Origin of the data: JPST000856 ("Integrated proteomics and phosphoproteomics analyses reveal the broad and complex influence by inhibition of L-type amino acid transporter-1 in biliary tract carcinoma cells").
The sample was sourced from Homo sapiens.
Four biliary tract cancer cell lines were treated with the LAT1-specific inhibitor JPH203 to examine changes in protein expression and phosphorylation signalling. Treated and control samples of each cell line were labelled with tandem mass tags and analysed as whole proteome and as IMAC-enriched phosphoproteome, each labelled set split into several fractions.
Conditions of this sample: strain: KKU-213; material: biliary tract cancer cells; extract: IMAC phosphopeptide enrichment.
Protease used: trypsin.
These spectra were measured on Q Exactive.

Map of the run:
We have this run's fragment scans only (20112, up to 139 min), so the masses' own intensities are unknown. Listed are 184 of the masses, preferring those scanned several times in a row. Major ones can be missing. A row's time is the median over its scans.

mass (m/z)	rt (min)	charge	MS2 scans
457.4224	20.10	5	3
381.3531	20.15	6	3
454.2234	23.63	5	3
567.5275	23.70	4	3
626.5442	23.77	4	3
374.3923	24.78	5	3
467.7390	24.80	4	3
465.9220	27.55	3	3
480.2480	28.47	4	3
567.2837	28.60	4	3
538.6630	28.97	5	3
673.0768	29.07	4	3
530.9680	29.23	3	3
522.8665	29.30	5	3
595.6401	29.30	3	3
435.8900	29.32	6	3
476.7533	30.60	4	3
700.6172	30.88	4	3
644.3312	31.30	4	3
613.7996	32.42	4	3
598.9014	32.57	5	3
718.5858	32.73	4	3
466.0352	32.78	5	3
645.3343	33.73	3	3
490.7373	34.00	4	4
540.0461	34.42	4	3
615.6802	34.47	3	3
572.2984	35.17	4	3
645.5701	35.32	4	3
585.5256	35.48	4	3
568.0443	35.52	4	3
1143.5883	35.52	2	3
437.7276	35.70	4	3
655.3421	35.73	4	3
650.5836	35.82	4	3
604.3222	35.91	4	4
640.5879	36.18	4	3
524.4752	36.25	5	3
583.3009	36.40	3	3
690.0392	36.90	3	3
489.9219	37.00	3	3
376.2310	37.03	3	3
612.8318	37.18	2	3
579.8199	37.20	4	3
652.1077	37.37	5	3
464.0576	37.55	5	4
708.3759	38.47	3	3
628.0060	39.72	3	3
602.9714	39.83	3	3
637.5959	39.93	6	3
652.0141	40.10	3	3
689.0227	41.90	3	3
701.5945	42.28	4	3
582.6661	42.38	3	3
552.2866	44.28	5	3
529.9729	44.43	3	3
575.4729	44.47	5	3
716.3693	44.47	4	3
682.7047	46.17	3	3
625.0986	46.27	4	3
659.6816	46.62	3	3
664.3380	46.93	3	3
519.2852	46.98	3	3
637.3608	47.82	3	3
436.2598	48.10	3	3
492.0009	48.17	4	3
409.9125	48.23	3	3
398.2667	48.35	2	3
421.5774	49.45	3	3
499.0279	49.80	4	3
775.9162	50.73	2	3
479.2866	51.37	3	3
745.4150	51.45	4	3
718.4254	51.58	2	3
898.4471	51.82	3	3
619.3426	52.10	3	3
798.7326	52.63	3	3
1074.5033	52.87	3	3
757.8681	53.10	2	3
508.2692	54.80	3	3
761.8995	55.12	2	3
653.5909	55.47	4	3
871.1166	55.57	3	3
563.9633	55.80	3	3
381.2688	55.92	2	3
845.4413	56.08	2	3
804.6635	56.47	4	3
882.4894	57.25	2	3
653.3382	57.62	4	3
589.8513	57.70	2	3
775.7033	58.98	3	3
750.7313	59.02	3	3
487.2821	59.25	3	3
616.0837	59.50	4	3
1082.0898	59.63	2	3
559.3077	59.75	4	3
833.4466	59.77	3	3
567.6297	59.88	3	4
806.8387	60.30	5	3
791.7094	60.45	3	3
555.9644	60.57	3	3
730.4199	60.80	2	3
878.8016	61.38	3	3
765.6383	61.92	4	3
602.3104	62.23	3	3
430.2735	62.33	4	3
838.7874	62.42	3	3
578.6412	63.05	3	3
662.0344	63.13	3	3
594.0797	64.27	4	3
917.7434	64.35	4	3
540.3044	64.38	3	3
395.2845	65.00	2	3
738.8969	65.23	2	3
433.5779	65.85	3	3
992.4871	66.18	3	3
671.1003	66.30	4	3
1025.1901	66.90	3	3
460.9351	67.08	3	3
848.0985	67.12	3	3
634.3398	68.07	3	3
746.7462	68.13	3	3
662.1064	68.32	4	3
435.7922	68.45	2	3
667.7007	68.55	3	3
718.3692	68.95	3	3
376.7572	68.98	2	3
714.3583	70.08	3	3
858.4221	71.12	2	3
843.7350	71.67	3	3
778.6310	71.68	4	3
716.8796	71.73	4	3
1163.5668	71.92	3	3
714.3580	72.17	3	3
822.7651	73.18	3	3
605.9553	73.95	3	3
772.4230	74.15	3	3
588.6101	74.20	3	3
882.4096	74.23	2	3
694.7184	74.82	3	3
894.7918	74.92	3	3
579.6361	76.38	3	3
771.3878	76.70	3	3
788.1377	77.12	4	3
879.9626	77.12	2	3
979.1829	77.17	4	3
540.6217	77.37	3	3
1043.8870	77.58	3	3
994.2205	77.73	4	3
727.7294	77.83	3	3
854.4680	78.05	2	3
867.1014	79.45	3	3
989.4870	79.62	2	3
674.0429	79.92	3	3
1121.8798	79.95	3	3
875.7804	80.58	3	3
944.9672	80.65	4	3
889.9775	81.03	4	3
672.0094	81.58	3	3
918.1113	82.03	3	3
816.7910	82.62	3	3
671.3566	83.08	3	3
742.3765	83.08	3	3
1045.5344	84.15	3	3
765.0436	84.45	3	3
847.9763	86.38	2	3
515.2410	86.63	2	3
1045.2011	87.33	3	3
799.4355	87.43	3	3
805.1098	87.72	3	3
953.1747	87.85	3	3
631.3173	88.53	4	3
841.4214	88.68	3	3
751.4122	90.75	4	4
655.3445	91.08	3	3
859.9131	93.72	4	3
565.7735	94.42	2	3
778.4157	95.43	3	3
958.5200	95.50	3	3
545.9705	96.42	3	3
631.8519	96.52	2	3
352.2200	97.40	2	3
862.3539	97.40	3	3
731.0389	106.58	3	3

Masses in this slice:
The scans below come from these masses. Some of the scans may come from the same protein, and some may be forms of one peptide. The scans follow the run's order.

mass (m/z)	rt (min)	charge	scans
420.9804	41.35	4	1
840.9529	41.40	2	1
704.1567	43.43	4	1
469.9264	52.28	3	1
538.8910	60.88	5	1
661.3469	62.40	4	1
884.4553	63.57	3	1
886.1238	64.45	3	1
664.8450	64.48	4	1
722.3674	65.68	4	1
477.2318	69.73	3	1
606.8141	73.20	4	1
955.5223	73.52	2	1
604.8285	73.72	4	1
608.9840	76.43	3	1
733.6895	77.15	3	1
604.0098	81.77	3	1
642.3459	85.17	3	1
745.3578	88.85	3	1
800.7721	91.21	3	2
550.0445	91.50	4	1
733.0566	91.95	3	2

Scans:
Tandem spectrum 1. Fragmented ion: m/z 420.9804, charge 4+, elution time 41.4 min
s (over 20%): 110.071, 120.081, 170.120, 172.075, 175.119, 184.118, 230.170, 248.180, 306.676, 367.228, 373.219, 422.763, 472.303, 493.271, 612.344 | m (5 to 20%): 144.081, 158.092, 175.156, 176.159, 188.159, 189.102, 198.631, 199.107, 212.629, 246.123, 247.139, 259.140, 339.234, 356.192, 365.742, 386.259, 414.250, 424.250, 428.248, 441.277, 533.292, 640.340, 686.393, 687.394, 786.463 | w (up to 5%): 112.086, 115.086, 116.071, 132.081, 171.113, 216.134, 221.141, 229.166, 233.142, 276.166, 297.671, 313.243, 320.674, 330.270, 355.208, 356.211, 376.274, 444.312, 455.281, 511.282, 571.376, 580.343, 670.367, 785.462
Likeliest peptide: [+229.1629]-HGS[+79.9663]FVNK[+229.1629]PTR (confidence 99%)
Peak labels:
m/z 110.071: immonium H
m/z 112.086: immonium R-17
m/z 120.081: immonium F
m/z 158.092: y1-17
m/z 171.113: int PT-28
m/z 175.119: y1
m/z 184.118: b1^2
m/z 199.107: int PT
m/z 212.629: b2^2
m/z 230.170: intact tag
m/z 247.139: b3-98^2
m/z 259.140: y2-17
m/z 276.166: y2
m/z 320.674: b4-98^2
m/z 339.234: a1
m/z 355.208: y3-18
m/z 356.192: y3-17
m/z 365.742: y4^2
m/z 367.228: b1
m/z 373.219: y3
m/z 414.250: y5-17^2
m/z 422.763: y5^2
m/z 424.250: b2
m/z 493.271: b3-98
m/z 571.376: int VNK[+229.1629]
m/z 580.343: y8-98^2
m/z 640.340: b4-98

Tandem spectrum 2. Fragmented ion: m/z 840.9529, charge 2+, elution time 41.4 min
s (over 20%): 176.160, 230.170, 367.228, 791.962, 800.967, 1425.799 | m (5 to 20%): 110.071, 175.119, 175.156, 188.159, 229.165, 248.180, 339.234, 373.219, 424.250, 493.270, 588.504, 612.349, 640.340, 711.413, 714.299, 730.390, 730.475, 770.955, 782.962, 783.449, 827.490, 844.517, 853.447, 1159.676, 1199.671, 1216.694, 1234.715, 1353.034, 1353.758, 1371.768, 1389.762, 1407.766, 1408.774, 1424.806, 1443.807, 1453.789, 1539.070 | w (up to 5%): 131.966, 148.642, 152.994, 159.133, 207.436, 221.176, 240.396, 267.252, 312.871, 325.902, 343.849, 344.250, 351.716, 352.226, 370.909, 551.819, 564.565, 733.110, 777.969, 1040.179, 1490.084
Same neutral mass as scan 1, in a different charge state and at about the same time. The peaks in common include that scan's b1, b2, y1 and y3.
Likeliest peptide: [+229.1629]-HGS[+79.9663]FVNK[+229.1629]PTR (confidence 99%)
Peak labels:
m/z 110.071: immonium H
m/z 175.119: y1
m/z 230.170: intact tag
m/z 339.234: a1
m/z 367.228: b1
m/z 373.219: y3
m/z 424.250: b2
m/z 493.270: b3-98
m/z 640.340: b4-98
m/z 730.475: y4
m/z 791.962: precursor-98^2
m/z 827.490: y5-17
m/z 844.517: y5
m/z 853.447: b6-98
m/z 1159.676: y8-98
m/z 1216.694: y9-98

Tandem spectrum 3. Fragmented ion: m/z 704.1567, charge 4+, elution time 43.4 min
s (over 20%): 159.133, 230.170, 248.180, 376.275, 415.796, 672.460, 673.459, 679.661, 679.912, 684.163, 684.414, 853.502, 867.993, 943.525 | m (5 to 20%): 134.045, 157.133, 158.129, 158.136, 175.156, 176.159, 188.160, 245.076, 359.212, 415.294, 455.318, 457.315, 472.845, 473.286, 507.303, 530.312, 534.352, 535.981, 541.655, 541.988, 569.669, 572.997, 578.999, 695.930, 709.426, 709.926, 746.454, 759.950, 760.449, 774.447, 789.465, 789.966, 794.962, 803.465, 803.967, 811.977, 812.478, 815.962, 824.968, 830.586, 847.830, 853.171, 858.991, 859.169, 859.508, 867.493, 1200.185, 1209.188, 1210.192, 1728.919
Likeliest peptide: not identified

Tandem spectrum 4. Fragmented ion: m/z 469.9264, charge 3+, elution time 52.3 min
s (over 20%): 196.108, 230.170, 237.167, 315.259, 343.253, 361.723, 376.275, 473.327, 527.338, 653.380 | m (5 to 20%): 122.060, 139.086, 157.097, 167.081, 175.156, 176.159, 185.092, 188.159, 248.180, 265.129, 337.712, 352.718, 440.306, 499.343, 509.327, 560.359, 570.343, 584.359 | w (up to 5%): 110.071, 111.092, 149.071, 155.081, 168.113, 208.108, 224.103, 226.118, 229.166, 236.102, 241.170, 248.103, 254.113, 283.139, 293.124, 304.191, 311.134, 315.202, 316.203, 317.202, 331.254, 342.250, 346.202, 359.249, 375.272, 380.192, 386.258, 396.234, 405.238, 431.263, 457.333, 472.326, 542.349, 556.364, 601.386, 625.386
Likeliest peptide: [+229.1629]-LPSGS[+79.9663]PSPK[+229.1629] (confidence 98%)
Peak labels:
m/z 157.097: int PS-28
m/z 167.081: int PS-18
m/z 185.092: int PS
m/z 230.170: intact tag
m/z 237.167: y2^2
m/z 315.259: a1
m/z 343.253: b1
m/z 359.249: y1-17
m/z 376.275: y1
m/z 440.306: b2
m/z 473.327: y2
m/z 499.343: a3
m/z 509.327: b3-18
m/z 527.338: b3
m/z 542.349: y3-18
m/z 556.364: a4
m/z 560.359: y3
m/z 584.359: b4
m/z 653.380: b5-98

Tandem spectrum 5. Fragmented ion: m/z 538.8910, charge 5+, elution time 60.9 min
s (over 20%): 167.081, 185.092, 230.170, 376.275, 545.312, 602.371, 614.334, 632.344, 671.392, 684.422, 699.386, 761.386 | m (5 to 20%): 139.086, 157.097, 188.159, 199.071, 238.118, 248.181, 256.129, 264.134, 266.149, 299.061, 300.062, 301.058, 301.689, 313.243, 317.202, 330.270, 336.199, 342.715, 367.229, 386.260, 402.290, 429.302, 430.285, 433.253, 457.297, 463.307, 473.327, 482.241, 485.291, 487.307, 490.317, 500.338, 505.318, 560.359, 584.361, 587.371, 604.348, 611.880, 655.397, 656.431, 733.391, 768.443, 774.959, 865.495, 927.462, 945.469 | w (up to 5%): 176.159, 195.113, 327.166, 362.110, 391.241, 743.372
Likeliest peptide: [+229.1629]-SLDSEPSVPSAAK[+229.1629]PPS[+79.9663]PEK[+229.1629] (confidence 99%)
Peak labels:
m/z 157.097: int PS-28
m/z 167.081: int PS-18
m/z 185.092: int PS
m/z 195.113: int PP
m/z 230.170: intact tag
m/z 238.118: int PSA-18
m/z 256.129: int PSA
m/z 301.689: y3^2
m/z 317.202: b1
m/z 327.166: int PSAA
m/z 336.199: y4-98^2
m/z 362.110: int PPS[+79.9663]
m/z 376.275: y1
m/z 402.290: a2
m/z 429.302: int AK[+229.1629]
m/z 430.285: b2
m/z 433.253: y6-98^2
m/z 482.241: y6^2
m/z 487.307: y2-18
m/z 500.338: int AAK[+229.1629]
m/z 505.318: y2
m/z 545.312: b3
m/z 584.361: y3-18
m/z 587.371: int SAAK[+229.1629]
m/z 602.371: y3
m/z 604.348: a4
m/z 611.880: y7-98^2
m/z 614.334: b4-18
m/z 632.344: b4
m/z 671.392: y4-98
m/z 684.422: int PSAAK[+229.1629]
m/z 733.391: a5
m/z 743.372: b5-18
m/z 761.386: b5
m/z 768.443: y5-98
m/z 774.959: y11-98^2
m/z 865.495: y6-98
m/z 927.462: b7-18
m/z 945.469: b7

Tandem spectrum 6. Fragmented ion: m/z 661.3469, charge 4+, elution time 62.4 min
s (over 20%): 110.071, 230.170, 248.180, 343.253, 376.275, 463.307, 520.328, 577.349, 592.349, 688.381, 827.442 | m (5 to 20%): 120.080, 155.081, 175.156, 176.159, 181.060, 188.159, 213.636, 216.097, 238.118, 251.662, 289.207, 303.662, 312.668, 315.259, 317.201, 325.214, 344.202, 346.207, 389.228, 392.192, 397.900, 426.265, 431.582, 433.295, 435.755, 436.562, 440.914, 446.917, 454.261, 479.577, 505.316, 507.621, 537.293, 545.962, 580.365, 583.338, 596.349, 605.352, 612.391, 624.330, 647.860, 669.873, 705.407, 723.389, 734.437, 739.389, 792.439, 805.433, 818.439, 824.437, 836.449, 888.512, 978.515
Likeliest peptide: [+229.1629]-SHT[+79.9663]SLK[+229.1629]DELSDVSQGGSK[+229.1629] (confidence 70%) / [+229.1629]-SHTS[+79.9663]LK[+229.1629]DELSDVSQGGSK[+229.1629] (confidence 25%)
Peak labels under the best match:
m/z 110.071: immonium H
m/z 216.097: int SQ
m/z 230.170: intact tag
m/z 251.662: y3-18^2
m/z 289.207: a1
m/z 312.668: b4-98^2
m/z 317.201: b1
m/z 344.202: y5-18^2
m/z 376.275: y1
m/z 426.265: a2
m/z 436.562: b7^3
m/z 454.261: b2
m/z 463.307: y2
m/z 479.577: b8^3
m/z 520.328: y3
m/z 537.293: b3-98
m/z 577.349: y4
m/z 605.352: b7-98^2
m/z 624.330: b4-98
m/z 669.873: b8-98^2
m/z 688.381: y5-17
m/z 705.407: y5
m/z 739.389: int T[+79.9663]SLK[+229.1629]
m/z 792.439: y6
m/z 827.442: b11-98^2

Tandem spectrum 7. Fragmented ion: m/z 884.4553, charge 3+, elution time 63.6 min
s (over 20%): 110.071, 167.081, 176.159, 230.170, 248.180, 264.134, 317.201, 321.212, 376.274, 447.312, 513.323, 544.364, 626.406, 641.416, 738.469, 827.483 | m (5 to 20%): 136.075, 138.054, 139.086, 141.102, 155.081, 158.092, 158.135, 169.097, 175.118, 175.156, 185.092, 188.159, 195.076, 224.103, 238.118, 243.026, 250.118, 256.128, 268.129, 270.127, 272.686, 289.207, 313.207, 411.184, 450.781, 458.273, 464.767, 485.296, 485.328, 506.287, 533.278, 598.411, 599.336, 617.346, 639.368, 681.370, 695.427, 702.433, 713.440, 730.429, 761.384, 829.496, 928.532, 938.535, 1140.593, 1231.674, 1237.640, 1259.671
Likeliest peptide: [+229.1629]-SPVLSNTTTEPASTMS[+79.9663]PPPAK[+229.1629] (confidence 90%)
Peak labels:
m/z 141.102: int PA-28
m/z 169.097: int PA
m/z 230.170: intact tag
m/z 238.118: int PAS-18
m/z 256.128: int PAS
m/z 272.686: y3^2
m/z 289.207: a1
m/z 317.201: b1
m/z 321.212: y4^2
m/z 376.274: y1
m/z 447.312: y2
m/z 485.328: a3
m/z 513.323: b3
m/z 544.364: y3
m/z 598.411: a4
m/z 626.406: b4
m/z 641.416: y4
m/z 695.427: b5-18
m/z 713.440: b5
m/z 738.469: y5
m/z 827.483: b6
m/z 928.532: b7
m/z 938.535: y7-98
m/z 1231.674: a10
m/z 1259.671: b10

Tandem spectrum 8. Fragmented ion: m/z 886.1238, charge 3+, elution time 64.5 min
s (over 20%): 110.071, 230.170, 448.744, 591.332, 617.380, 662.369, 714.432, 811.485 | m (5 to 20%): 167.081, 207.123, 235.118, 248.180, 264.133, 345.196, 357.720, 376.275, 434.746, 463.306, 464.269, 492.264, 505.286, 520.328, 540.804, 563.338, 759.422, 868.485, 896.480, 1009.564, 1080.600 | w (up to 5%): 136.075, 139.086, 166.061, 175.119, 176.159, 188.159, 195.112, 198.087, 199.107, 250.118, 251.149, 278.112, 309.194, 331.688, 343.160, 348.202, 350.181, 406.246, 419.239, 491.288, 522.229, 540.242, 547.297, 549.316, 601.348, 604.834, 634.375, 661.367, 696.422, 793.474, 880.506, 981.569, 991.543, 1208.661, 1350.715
Likeliest peptide: [+229.1629]-DFVAPHLAQPTGSQS[+79.9663]PPPGSK[+229.1629] (confidence 90%) / [+229.1629]-DFVAPHLAQPTGS[+79.9663]QSPPPGSK[+229.1629] (confidence 5%)
Peak labels under the best match:
m/z 110.071: immonium H
m/z 195.112: int PP
m/z 199.107: int PT
m/z 207.123: int PH-28
m/z 230.170: intact tag
m/z 235.118: int PH
m/z 251.149: int HL
m/z 309.194: y4^2
m/z 343.160: int PTGS
m/z 345.196: b1
m/z 348.202: int PHL
m/z 357.720: y5^2
m/z 376.275: y1
m/z 406.246: y6^2
m/z 419.239: int APHL
m/z 448.744: b6^2
m/z 463.306: y2
m/z 464.269: a2
m/z 492.264: b2
m/z 505.286: b7^2
m/z 520.328: y3
m/z 540.804: b8^2
m/z 547.297: int PHLAQ
m/z 563.338: a3
m/z 591.332: b3
m/z 604.834: b9^2
m/z 617.380: y4
m/z 634.375: a4
m/z 662.369: b4
m/z 696.422: y5-18
m/z 714.432: y5
m/z 759.422: b5
m/z 793.474: y6-18
m/z 811.485: y6
m/z 868.485: a6
m/z 880.506: y7-98
m/z 896.480: b6
m/z 981.569: a7
m/z 1009.564: b7
m/z 1080.600: b8
m/z 1208.661: b9
m/z 1350.715: y12-98

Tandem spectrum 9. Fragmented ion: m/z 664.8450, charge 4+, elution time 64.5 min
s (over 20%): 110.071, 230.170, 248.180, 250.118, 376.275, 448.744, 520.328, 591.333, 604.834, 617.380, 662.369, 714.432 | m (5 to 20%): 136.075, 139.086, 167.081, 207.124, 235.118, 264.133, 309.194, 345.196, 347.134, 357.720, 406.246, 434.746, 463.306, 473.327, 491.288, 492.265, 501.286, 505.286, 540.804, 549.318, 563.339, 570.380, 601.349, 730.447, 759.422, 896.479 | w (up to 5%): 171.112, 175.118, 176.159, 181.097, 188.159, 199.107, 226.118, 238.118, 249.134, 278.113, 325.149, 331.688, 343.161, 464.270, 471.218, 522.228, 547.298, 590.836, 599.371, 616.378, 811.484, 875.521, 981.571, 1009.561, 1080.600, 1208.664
Same neutral mass as scan 8, in a different charge state and at about the same time. Shared peaks include that scan's y2, y3, y4, y4^2, y5, y5^2, y6 and y6^2.
Likeliest peptide: [+229.1629]-DFVAPHLAQPTGSQS[+79.9663]PPPGSK[+229.1629] (confidence 75%) / [+229.1629]-DFVAPHLAQPTGS[+79.9663]QSPPPGSK[+229.1629] (confidence 15%) / [+229.1629]-DFVAPHLAQPT[+79.9663]GSQSPPPGSK[+229.1629] (confidence 10%)
Peak labels under the best match:
m/z 110.071: immonium H
m/z 171.112: int VA
m/z 181.097: int PT-18
m/z 199.107: int PT
m/z 207.124: int PH-28
m/z 226.118: int QP
m/z 230.170: intact tag
m/z 235.118: int PH
m/z 309.194: y4^2
m/z 343.161: int PTGS
m/z 345.196: b1
m/z 357.720: y5^2
m/z 376.275: y1
m/z 406.246: y6^2
m/z 448.744: b6^2
m/z 463.306: y2
m/z 464.270: a2
m/z 471.218: int PTGSQ
m/z 492.265: b2
m/z 505.286: b7^2
m/z 520.328: y3
m/z 540.804: b8^2
m/z 547.298: int PHLAQ
m/z 563.339: a3
m/z 591.333: b3
m/z 599.371: y4-18
m/z 604.834: b9^2
m/z 617.380: y4
m/z 662.369: b4
m/z 714.432: y5
m/z 759.422: b5
m/z 811.484: y6
m/z 896.479: b6
m/z 981.571: a7
m/z 1009.561: b7
m/z 1080.600: b8
m/z 1208.664: b9

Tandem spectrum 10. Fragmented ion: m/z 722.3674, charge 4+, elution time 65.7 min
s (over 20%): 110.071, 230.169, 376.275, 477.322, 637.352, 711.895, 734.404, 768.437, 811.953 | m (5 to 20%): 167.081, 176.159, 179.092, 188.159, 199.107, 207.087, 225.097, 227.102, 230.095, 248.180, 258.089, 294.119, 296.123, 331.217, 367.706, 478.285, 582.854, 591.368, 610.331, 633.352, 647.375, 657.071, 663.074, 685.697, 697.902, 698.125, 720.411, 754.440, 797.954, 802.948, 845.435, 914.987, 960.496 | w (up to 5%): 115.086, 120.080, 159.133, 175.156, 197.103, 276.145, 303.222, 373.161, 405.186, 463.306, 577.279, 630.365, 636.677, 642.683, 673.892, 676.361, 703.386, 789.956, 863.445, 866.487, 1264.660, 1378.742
Likeliest peptide: [+229.1629]-TFLESK[+229.1629]EELSHS[+79.9663]PEPC[+57.0215]TK[+229.1629] (confidence 80%) / [+229.1629]-TFLESK[+229.1629]EELS[+79.9663]HSPEPC[+57.0215]TK[+229.1629] (confidence 15%)
Peak labels under the best match:
m/z 110.071: immonium H
m/z 120.080: immonium F
m/z 197.103: int SH-28
m/z 199.107: int PE-28
m/z 207.087: int SH-18
m/z 225.097: int SH
m/z 227.102: int PE
m/z 230.095: int PC[+57.0215]-28
m/z 230.169: intact tag
m/z 258.089: int PC[+57.0215]
m/z 303.222: a1
m/z 331.217: b1
m/z 367.706: y4^2
m/z 376.275: y1
m/z 477.322: y2
m/z 478.285: b2
m/z 582.854: b6^2
m/z 591.368: b3
m/z 637.352: y3
m/z 647.375: b7^2
m/z 703.386: b8-17^2
m/z 711.895: b8^2
m/z 720.411: b4
m/z 734.404: y4
m/z 768.437: b9^2
m/z 802.948: b10-18^2
m/z 811.953: b10^2
m/z 845.435: y5-18
m/z 863.445: y5
m/z 914.987: b12-98^2
m/z 960.496: y6

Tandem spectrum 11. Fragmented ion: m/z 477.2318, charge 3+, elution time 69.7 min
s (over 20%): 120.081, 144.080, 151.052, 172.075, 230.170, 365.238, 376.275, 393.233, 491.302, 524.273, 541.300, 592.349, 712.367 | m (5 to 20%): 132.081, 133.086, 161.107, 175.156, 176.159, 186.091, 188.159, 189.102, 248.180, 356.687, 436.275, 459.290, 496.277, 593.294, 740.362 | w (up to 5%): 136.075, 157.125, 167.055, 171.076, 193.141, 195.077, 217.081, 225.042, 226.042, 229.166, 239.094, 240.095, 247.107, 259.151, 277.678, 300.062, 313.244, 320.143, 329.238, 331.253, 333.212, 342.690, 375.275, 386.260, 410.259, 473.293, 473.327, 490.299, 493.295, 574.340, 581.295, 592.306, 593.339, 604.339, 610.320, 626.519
Likeliest peptide: [+229.1629]-YMS[+79.9663]FTDK[+229.1629] (confidence 99%)
Peak labels:
m/z 120.081: immonium F
m/z 136.075: immonium Y
m/z 217.081: int TD
m/z 230.170: intact tag
m/z 365.238: a1
m/z 376.275: y1
m/z 393.233: b1
m/z 473.293: y2-18
m/z 491.302: y2
m/z 496.277: a2
m/z 524.273: b2
m/z 574.340: y3-18
m/z 592.349: y3
m/z 593.294: b3-98
m/z 740.362: b4-98

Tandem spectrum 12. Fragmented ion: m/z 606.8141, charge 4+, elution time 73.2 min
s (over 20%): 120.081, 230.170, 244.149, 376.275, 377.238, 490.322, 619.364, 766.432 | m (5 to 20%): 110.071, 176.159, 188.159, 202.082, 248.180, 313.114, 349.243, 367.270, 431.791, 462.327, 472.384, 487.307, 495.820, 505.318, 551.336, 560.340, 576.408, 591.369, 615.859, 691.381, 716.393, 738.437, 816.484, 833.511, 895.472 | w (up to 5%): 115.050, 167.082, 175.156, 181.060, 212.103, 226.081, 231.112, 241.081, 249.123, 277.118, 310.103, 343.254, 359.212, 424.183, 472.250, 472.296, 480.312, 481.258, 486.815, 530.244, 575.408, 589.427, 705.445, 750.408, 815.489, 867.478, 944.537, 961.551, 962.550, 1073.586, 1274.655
Likeliest peptide: [+229.1629]-FIEFEDS[+79.9663]QEQEK[+229.1629]K[+229.1629] (confidence 99%)
Peak labels:
m/z 120.081: immonium F
m/z 230.170: intact tag
m/z 249.123: int EF-28
m/z 277.118: int EF
m/z 349.243: a1
m/z 367.270: y2^2
m/z 376.275: y1
m/z 377.238: b1
m/z 431.791: y3^2
m/z 462.327: a2
m/z 472.250: y7^3
m/z 486.815: y4-18^2
m/z 487.307: y4-17^2
m/z 490.322: b2
m/z 495.820: y4^2
m/z 551.336: y5-18^2
m/z 560.340: y5^2
m/z 591.369: a3
m/z 615.859: y6-17^2
m/z 619.364: b3
m/z 716.393: y8-98^2
m/z 738.437: a4
m/z 766.432: b4
m/z 867.478: a5
m/z 895.472: b5

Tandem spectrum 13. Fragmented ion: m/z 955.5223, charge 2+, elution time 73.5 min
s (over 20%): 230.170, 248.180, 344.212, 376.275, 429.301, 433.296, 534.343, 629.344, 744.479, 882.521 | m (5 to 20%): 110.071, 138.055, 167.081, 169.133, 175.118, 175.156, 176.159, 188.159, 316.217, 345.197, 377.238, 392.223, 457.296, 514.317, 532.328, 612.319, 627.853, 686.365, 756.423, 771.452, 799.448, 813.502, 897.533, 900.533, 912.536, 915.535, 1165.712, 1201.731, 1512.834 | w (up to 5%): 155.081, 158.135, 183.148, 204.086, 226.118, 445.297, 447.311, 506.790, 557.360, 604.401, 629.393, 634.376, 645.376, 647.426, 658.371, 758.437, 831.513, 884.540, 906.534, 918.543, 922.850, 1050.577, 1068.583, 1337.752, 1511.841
Likeliest peptide: [+229.1629]-NIGN[+0.9840]GIIS[+79.9663]SPLTGK[+229.1629] (confidence 90%)
Peak labels:
m/z 230.170: intact tag
m/z 316.217: a1
m/z 344.212: b1
m/z 376.275: y1
m/z 429.301: a2
m/z 433.296: y2
m/z 457.296: b2
m/z 514.317: b3
m/z 534.343: y3
m/z 612.319: b4-17
m/z 629.344: b4
m/z 647.426: y4
m/z 658.371: a5
m/z 686.365: b5
m/z 744.479: y5
m/z 771.452: a6
m/z 799.448: b6
m/z 813.502: y6-18
m/z 831.513: y6
m/z 884.540: a7
m/z 900.533: y7-98
m/z 906.534: precursor-98^2
m/z 912.536: b7
m/z 1068.583: b9-98

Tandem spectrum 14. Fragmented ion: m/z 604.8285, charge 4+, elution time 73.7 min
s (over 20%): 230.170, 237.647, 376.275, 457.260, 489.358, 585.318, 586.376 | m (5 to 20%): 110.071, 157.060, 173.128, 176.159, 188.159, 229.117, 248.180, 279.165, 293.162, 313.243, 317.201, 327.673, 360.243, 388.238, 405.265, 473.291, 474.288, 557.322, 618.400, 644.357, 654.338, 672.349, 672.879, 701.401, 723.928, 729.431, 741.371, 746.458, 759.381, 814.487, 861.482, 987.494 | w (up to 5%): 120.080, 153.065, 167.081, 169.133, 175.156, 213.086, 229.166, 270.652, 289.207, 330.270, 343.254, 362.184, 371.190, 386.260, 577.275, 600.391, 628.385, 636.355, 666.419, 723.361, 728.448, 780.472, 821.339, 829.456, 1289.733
Likeliest peptide: [+229.1629]-SAS[+79.9663]QSSLDK[+229.1629]LDQELK[+229.1629] (confidence 95%)
Peak labels:
m/z 229.117: int LD
m/z 230.170: intact tag
m/z 289.207: a1
m/z 317.201: b1
m/z 360.243: a2
m/z 371.190: int QEL
m/z 376.275: y1
m/z 388.238: b2
m/z 457.260: b3-98
m/z 473.291: int DK[+229.1629]
m/z 489.358: y2
m/z 585.318: b4-98
m/z 586.376: int LDK[+229.1629]
m/z 600.391: y3-18
m/z 618.400: y3
m/z 666.419: y7^2
m/z 672.349: b5-98
m/z 672.879: b9-98^2
m/z 701.401: int DK[+229.1629]LD
m/z 723.928: y8^2
m/z 728.448: y4-18
m/z 729.431: y4-17
m/z 746.458: y4
m/z 759.381: b6-98
m/z 780.472: y9^2
m/z 861.482: y5
m/z 987.494: b8-98

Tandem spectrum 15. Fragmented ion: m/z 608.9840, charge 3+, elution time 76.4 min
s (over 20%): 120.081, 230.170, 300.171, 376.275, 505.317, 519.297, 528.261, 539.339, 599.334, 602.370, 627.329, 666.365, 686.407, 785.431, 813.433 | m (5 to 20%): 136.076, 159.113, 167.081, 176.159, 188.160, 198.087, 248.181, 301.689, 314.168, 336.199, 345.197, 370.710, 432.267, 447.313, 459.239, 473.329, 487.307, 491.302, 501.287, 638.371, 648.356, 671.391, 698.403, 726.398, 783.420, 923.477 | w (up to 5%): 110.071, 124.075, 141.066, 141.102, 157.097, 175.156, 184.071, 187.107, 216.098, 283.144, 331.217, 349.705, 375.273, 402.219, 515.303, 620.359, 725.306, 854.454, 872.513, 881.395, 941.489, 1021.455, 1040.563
Likeliest peptide: [+229.1629]-DGGS[+79.9663]VVGASVFYK[+229.1629] via the M+1 peak (confidence 99%)
Peak labels:
m/z 120.081: immonium F
m/z 136.076: immonium Y
m/z 157.097: int VG
m/z 159.113: int SV-28
m/z 187.107: int SV
m/z 198.087: int GAS-18
m/z 216.098: int GAS
m/z 230.170: intact tag
m/z 345.197: b1
m/z 376.275: y1
m/z 402.219: b2
m/z 459.239: b3
m/z 528.261: b4-98
m/z 539.339: y2
m/z 627.329: b5-98
m/z 686.407: y3
m/z 725.306: b5
m/z 726.398: b6-98
m/z 783.420: b7-98
m/z 854.454: b8-98
m/z 872.513: y5
m/z 881.395: b7
m/z 941.489: b9-98
m/z 1021.455: b9-18
m/z 1040.563: b10-98

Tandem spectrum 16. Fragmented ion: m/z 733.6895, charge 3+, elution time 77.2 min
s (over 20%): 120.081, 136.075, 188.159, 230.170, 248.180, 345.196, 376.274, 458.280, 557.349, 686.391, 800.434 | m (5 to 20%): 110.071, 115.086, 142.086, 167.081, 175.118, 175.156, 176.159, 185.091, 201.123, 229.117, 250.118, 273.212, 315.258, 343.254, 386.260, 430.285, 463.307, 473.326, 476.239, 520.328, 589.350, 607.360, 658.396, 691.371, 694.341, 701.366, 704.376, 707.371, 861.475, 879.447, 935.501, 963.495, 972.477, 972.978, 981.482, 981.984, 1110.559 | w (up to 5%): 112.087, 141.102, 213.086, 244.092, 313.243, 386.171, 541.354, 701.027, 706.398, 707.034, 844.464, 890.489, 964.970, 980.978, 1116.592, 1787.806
Likeliest peptide: [+229.1629]-DIVENYFMRDS[+79.9663]GSK[+229.1629] (confidence 99%)
Peak labels:
m/z 112.087: immonium R-17
m/z 120.081: immonium F
m/z 136.075: immonium Y
m/z 201.123: int VE-28
m/z 229.117: int VE
m/z 230.170: intact tag
m/z 244.092: int EN
m/z 345.196: b1
m/z 376.274: y1
m/z 430.285: a2
m/z 458.280: b2
m/z 463.307: y2
m/z 520.328: y3
m/z 557.349: b3
m/z 589.350: y4-98
m/z 658.396: a4
m/z 686.391: b4
m/z 701.027: precursor-98^3
m/z 701.366: precursor-98^3 iso1
m/z 704.376: y5-98
m/z 800.434: b5
m/z 935.501: a6
m/z 963.495: b6
m/z 1110.559: b7

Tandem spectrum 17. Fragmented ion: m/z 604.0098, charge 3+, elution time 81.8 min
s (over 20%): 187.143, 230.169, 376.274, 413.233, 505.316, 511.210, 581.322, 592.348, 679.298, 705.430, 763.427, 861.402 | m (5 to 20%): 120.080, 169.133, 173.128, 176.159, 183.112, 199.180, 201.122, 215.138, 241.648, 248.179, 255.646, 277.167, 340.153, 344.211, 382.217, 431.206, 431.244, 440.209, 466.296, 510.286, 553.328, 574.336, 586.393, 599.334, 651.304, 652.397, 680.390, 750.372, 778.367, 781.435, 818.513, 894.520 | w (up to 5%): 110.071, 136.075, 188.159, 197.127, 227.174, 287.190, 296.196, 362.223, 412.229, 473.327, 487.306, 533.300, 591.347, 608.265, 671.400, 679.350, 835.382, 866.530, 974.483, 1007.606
Likeliest peptide: [+229.1629]-GGS[+79.9663]PAVTLLISEK[+229.1629] (confidence 99%)
Peak labels:
m/z 173.128: int VT-28
m/z 183.112: int VT-18
m/z 187.143: int TL-28
m/z 197.127: int TL-18
m/z 199.180: int LL-28
m/z 201.122: int VT
m/z 215.138: int TL
m/z 227.174: int LL
m/z 230.169: intact tag
m/z 287.190: b1
m/z 344.211: b2
m/z 376.274: y1
m/z 413.233: b3-98
m/z 487.306: y2-18
m/z 505.316: y2
m/z 510.286: b4-98
m/z 511.210: b3
m/z 574.336: y3-18
m/z 581.322: b5-98
m/z 592.348: y3
m/z 608.265: b4
m/z 651.304: a5
m/z 679.298: b5
m/z 680.390: b6-98
m/z 705.430: y4
m/z 750.372: a6
m/z 778.367: b6
m/z 781.435: b7-98
m/z 818.513: y5
m/z 861.402: b7-18
m/z 894.520: b8-98
m/z 974.483: b8-18
m/z 1007.606: b9-98

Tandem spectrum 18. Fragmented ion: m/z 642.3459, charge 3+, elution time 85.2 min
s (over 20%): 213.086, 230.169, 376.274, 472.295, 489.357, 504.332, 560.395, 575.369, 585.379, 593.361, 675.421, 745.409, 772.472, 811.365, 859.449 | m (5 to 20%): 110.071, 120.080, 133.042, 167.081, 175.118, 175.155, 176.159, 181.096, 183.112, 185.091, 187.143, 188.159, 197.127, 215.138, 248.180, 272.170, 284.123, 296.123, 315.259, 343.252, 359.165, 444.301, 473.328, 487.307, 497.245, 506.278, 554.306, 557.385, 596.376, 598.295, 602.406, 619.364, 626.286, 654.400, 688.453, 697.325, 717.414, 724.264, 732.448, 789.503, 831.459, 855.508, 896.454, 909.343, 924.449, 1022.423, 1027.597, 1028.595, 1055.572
Likeliest peptide: [+229.1629]-LEIC[+57.0215]NLT[+79.9663]PDALK[+229.1629] (confidence 99%)
Peak labels:
m/z 133.042: immonium C(cam)
m/z 185.091: int PD-28
m/z 213.086: int PD
m/z 230.169: intact tag
m/z 284.123: int PDA
m/z 315.259: a1
m/z 343.252: b1
m/z 376.274: y1
m/z 444.301: a2
m/z 472.295: b2
m/z 489.357: y2
m/z 557.385: a3
m/z 560.395: y3
m/z 585.379: b3
m/z 675.421: y4
m/z 717.414: a4
m/z 745.409: b4
m/z 772.472: y5
m/z 831.459: a5
m/z 855.508: y6-98
m/z 859.449: b5
m/z 1055.572: b7-98

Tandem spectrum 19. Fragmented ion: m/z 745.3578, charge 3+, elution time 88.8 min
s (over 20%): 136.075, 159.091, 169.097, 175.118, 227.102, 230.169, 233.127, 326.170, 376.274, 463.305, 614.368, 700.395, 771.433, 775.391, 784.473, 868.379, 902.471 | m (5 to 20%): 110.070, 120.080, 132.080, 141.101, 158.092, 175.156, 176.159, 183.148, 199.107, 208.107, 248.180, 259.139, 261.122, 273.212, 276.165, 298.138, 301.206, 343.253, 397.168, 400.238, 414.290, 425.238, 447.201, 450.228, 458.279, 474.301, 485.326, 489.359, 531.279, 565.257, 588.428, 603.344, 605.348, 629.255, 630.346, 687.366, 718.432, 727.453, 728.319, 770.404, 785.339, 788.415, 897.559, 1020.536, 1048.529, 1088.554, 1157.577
Likeliest peptide: [+229.1629]-S[+79.9663]TMVGTPYWMAPEVVTR (confidence 55%) / [+229.1629]-ST[+79.9663]MVGTPYWMAPEVVTR (confidence 40%)
Peak labels under the best match:
m/z 136.075: immonium Y
m/z 158.092: y1-17
m/z 159.091: immonium W
m/z 175.118: y1
m/z 230.169: intact tag
m/z 259.139: y2-17
m/z 276.165: y2
m/z 298.138: int APE
m/z 326.170: int PEV
m/z 397.168: b1
m/z 400.238: b2-98
m/z 425.238: int PEVV
m/z 447.201: int PYW
m/z 474.301: y4
m/z 531.279: b3-98
m/z 603.344: y5
m/z 629.255: b3
m/z 630.346: b4-98
m/z 687.366: b5-98
m/z 700.395: y6
m/z 728.319: b4
m/z 771.433: y7
m/z 785.339: b5
m/z 788.415: b6-98
m/z 868.379: b6-18
m/z 902.471: y8
m/z 1048.529: b8-98
m/z 1088.554: y9

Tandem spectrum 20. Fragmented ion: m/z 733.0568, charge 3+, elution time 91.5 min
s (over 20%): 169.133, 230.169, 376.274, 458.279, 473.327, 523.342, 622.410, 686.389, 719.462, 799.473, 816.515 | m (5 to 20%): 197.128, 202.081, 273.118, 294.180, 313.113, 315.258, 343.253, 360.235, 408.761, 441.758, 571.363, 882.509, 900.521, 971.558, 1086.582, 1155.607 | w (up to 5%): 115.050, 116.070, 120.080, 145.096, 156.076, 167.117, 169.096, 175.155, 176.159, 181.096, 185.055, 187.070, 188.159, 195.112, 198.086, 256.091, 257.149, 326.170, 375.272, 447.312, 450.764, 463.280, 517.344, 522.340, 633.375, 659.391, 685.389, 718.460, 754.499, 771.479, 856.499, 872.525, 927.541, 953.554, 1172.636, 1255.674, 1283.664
Likeliest peptide: [+229.1629]-LDLDLTADS[+79.9663]QPPVFK[+229.1629] (confidence 99%)
Peak labels:
m/z 120.080: immonium F
m/z 167.117: int PP-28
m/z 169.133: int PV-28
m/z 187.070: int AD
m/z 195.112: int PP
m/z 197.128: int PV
m/z 230.169: intact tag
m/z 294.180: int PPV
m/z 315.258: a1
m/z 343.253: b1
m/z 360.235: y4^2
m/z 376.274: y1
m/z 408.761: y5^2
m/z 458.279: b2
m/z 523.342: y2
m/z 571.363: b3
m/z 622.410: y3
m/z 686.389: b4
m/z 719.462: y4
m/z 771.479: a5
m/z 799.473: b5
m/z 816.515: y5
m/z 872.525: a6
m/z 882.509: b6-18
m/z 900.521: b6
m/z 927.541: y6-17
m/z 953.554: b7-18
m/z 971.558: b7
m/z 1086.582: b8
m/z 1155.607: b9-98
m/z 1283.664: b10-98

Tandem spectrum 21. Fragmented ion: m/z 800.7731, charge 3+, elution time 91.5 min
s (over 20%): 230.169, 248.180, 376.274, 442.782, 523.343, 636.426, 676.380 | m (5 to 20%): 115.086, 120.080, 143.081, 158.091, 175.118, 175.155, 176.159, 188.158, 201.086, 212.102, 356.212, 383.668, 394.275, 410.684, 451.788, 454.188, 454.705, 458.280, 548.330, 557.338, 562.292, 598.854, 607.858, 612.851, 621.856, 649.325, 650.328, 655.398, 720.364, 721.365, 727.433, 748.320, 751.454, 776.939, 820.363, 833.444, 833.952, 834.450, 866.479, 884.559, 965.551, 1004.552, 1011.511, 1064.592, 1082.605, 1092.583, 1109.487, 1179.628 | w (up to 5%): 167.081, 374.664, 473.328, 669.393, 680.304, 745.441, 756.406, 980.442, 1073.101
Likeliest peptide: none found

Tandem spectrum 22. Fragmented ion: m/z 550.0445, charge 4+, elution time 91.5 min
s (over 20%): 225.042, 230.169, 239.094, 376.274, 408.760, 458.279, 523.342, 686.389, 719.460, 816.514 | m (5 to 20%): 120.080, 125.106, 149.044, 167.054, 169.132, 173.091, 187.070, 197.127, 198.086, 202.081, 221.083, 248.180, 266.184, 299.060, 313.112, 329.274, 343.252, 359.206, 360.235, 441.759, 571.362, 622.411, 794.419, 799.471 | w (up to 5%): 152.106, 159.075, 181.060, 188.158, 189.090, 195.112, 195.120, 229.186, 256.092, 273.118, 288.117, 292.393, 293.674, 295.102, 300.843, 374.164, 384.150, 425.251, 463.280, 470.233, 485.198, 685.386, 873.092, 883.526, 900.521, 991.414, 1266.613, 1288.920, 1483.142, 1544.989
The same neutral mass as scan 20, at another charge and at about the same time. The peaks in common include that scan's b6, y1, y2, y3, y4, y4^2, y5 and y5^2.
Likeliest peptide: [+229.1629]-LDLDLTADS[+79.9663]QPPVFK[+229.1629] (confidence 75%) / [+229.1629]-LDLDLT[+79.9663]ADSQPPVFK[+229.1629] (confidence 25%)
Peak labels under the best match:
m/z 120.080: immonium F
m/z 159.075: int AD-28
m/z 169.132: int PV-28
m/z 173.091: int TA
m/z 187.070: int AD
m/z 195.112: int PP
m/z 197.127: int PV
m/z 230.169: intact tag
m/z 288.117: int TAD
m/z 343.252: b1
m/z 360.235: y4^2
m/z 376.274: y1
m/z 408.760: y5^2
m/z 458.279: b2
m/z 523.342: y2
m/z 571.362: b3
m/z 622.411: y3
m/z 686.389: b4
m/z 719.460: y4
m/z 799.471: b5
m/z 816.514: y5
m/z 900.521: b6

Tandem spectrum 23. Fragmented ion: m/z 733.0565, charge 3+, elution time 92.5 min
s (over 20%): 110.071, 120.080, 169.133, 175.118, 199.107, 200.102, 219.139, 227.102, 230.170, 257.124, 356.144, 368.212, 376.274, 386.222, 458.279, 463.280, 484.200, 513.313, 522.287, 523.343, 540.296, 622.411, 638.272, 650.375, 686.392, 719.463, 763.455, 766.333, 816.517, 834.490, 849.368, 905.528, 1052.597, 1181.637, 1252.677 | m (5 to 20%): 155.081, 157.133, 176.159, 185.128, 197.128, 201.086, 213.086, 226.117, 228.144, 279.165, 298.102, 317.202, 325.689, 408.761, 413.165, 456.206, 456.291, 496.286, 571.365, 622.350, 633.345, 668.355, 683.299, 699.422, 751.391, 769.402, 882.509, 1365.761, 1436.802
Same precursor as scan 20. A modification may sit on another residue here, which would move the fragments between the two sites. Recurring here: scan 20's b3, b4, y1, y2, y3, y4, y5 and y5^2.
Likeliest peptide: [+229.1629]-LDLDLT[+79.9663]ADSQPPVFK[+229.1629] (confidence 80%) / [+229.1629]-LDLDLTADS[+79.9663]QPPVFK[+229.1629] (confidence 15%)
Peak labels under the best match:
m/z 120.080: immonium F
m/z 230.170: intact tag
m/z 376.274: y1
m/z 408.761: y5^2
m/z 458.279: b2
m/z 523.343: y2
m/z 571.365: b3
m/z 622.411: y3
m/z 686.392: b4
m/z 719.463: y4
m/z 816.517: y5
m/z 882.509: b6-98

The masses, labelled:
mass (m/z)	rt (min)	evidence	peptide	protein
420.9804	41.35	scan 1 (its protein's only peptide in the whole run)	[+229.1629]-HGS[+79.9663]FVNK[+229.1629]PTR	SHC1 (rests on one peptide)
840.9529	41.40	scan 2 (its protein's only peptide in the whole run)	[+229.1629]-HGS[+79.9663]FVNK[+229.1629]PTR	SHC1 (rests on one peptide)
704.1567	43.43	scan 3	no label	-
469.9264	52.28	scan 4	[+229.1629]-LPSGS[+79.9663]PSPK[+229.1629]	USP36
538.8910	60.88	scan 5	[+229.1629]-SLDSEPSVPSAAK[+229.1629]PPS[+79.9663]PEK[+229.1629]	POGZ
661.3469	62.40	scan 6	[+229.1629]-SHT[+79.9663]SLK[+229.1629]DELSDVSQGGSK[+229.1629] (site uncertain)	a variant or close relative of SPAG9
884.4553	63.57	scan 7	[+229.1629]-SPVLSNTTTEPASTMS[+79.9663]PPPAK[+229.1629]	USP36
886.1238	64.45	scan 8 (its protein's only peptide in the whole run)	[+229.1629]-DFVAPHLAQPTGSQS[+79.9663]PPPGSK[+229.1629] (site uncertain)	TBRG4 (rests on one peptide)
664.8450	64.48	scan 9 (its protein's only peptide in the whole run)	[+229.1629]-DFVAPHLAQPTGSQS[+79.9663]PPPGSK[+229.1629] (site uncertain)	TBRG4 (rests on one peptide)
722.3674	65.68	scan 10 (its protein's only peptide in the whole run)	[+229.1629]-TFLESK[+229.1629]EELSHS[+79.9663]PEPC[+57.0215]TK[+229.1629] (site uncertain)	KDM5C (rests on one peptide)
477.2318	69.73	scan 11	[+229.1629]-YMS[+79.9663]FTDK[+229.1629]	PAK1
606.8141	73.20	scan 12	[+229.1629]-FIEFEDS[+79.9663]QEQEK[+229.1629]K[+229.1629]	SPAG9
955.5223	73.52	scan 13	[+229.1629]-NIGN[+0.9840]GIIS[+79.9663]SPLTGK[+229.1629]	USP36
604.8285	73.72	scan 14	[+229.1629]-SAS[+79.9663]QSSLDK[+229.1629]LDQELK[+229.1629]	SPAG9
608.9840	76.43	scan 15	[+229.1629]-DGGS[+79.9663]VVGASVFYK[+229.1629] via the M+1 peak	SPAG9
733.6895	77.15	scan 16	[+229.1629]-DIVENYFMRDS[+79.9663]GSK[+229.1629]	TRIM28
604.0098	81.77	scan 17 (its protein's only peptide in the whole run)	[+229.1629]-GGS[+79.9663]PAVTLLISEK[+229.1629]	CGAS (rests on one peptide)
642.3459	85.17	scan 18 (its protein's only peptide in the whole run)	[+229.1629]-LEIC[+57.0215]NLT[+79.9663]PDALK[+229.1629]	CAPN1 (rests on one peptide)
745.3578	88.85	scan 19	[+229.1629]-S[+79.9663]TMVGTPYWMAPEVVTR (site uncertain)	PAK1 (or a close relative)
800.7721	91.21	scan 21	no label	-
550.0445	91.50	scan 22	[+229.1629]-LDLDLTADS[+79.9663]QPPVFK[+229.1629] (site uncertain)	TRIM28
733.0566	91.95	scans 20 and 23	[+229.1629]-LDLDLTADS[+79.9663]QPPVFK[+229.1629]	TRIM28

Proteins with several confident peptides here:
- Scans 4, 7 and 13: 3 peptides of Ubiquitin carboxyl-terminal hydrolase 36 (USP36, Q9P275). These scans cover residues 456-469, 509-517 and 667-687 of its 1123 residues.
- Scans 6, 12, 14 and 15: 4 peptides of C-Jun-amino-terminal kinase-interacting protein 4 (SPAG9, O60271) or of its close relatives.
- Scans 11 and 19: 2 peptides of Serine/threonine-protein kinase PAK 1 (PAK1, Q13153). These scans cover residues 142-148 and 422-438 of its 545 residues. 1 of the peptides could also come from a close relative.
- Scans 16, 20, 22 and 23: 2 peptides of Transcription intermediary factor 1-beta (TRIM28, Q13263). These scans cover residues 128-141 and 493-507 of its 835 residues.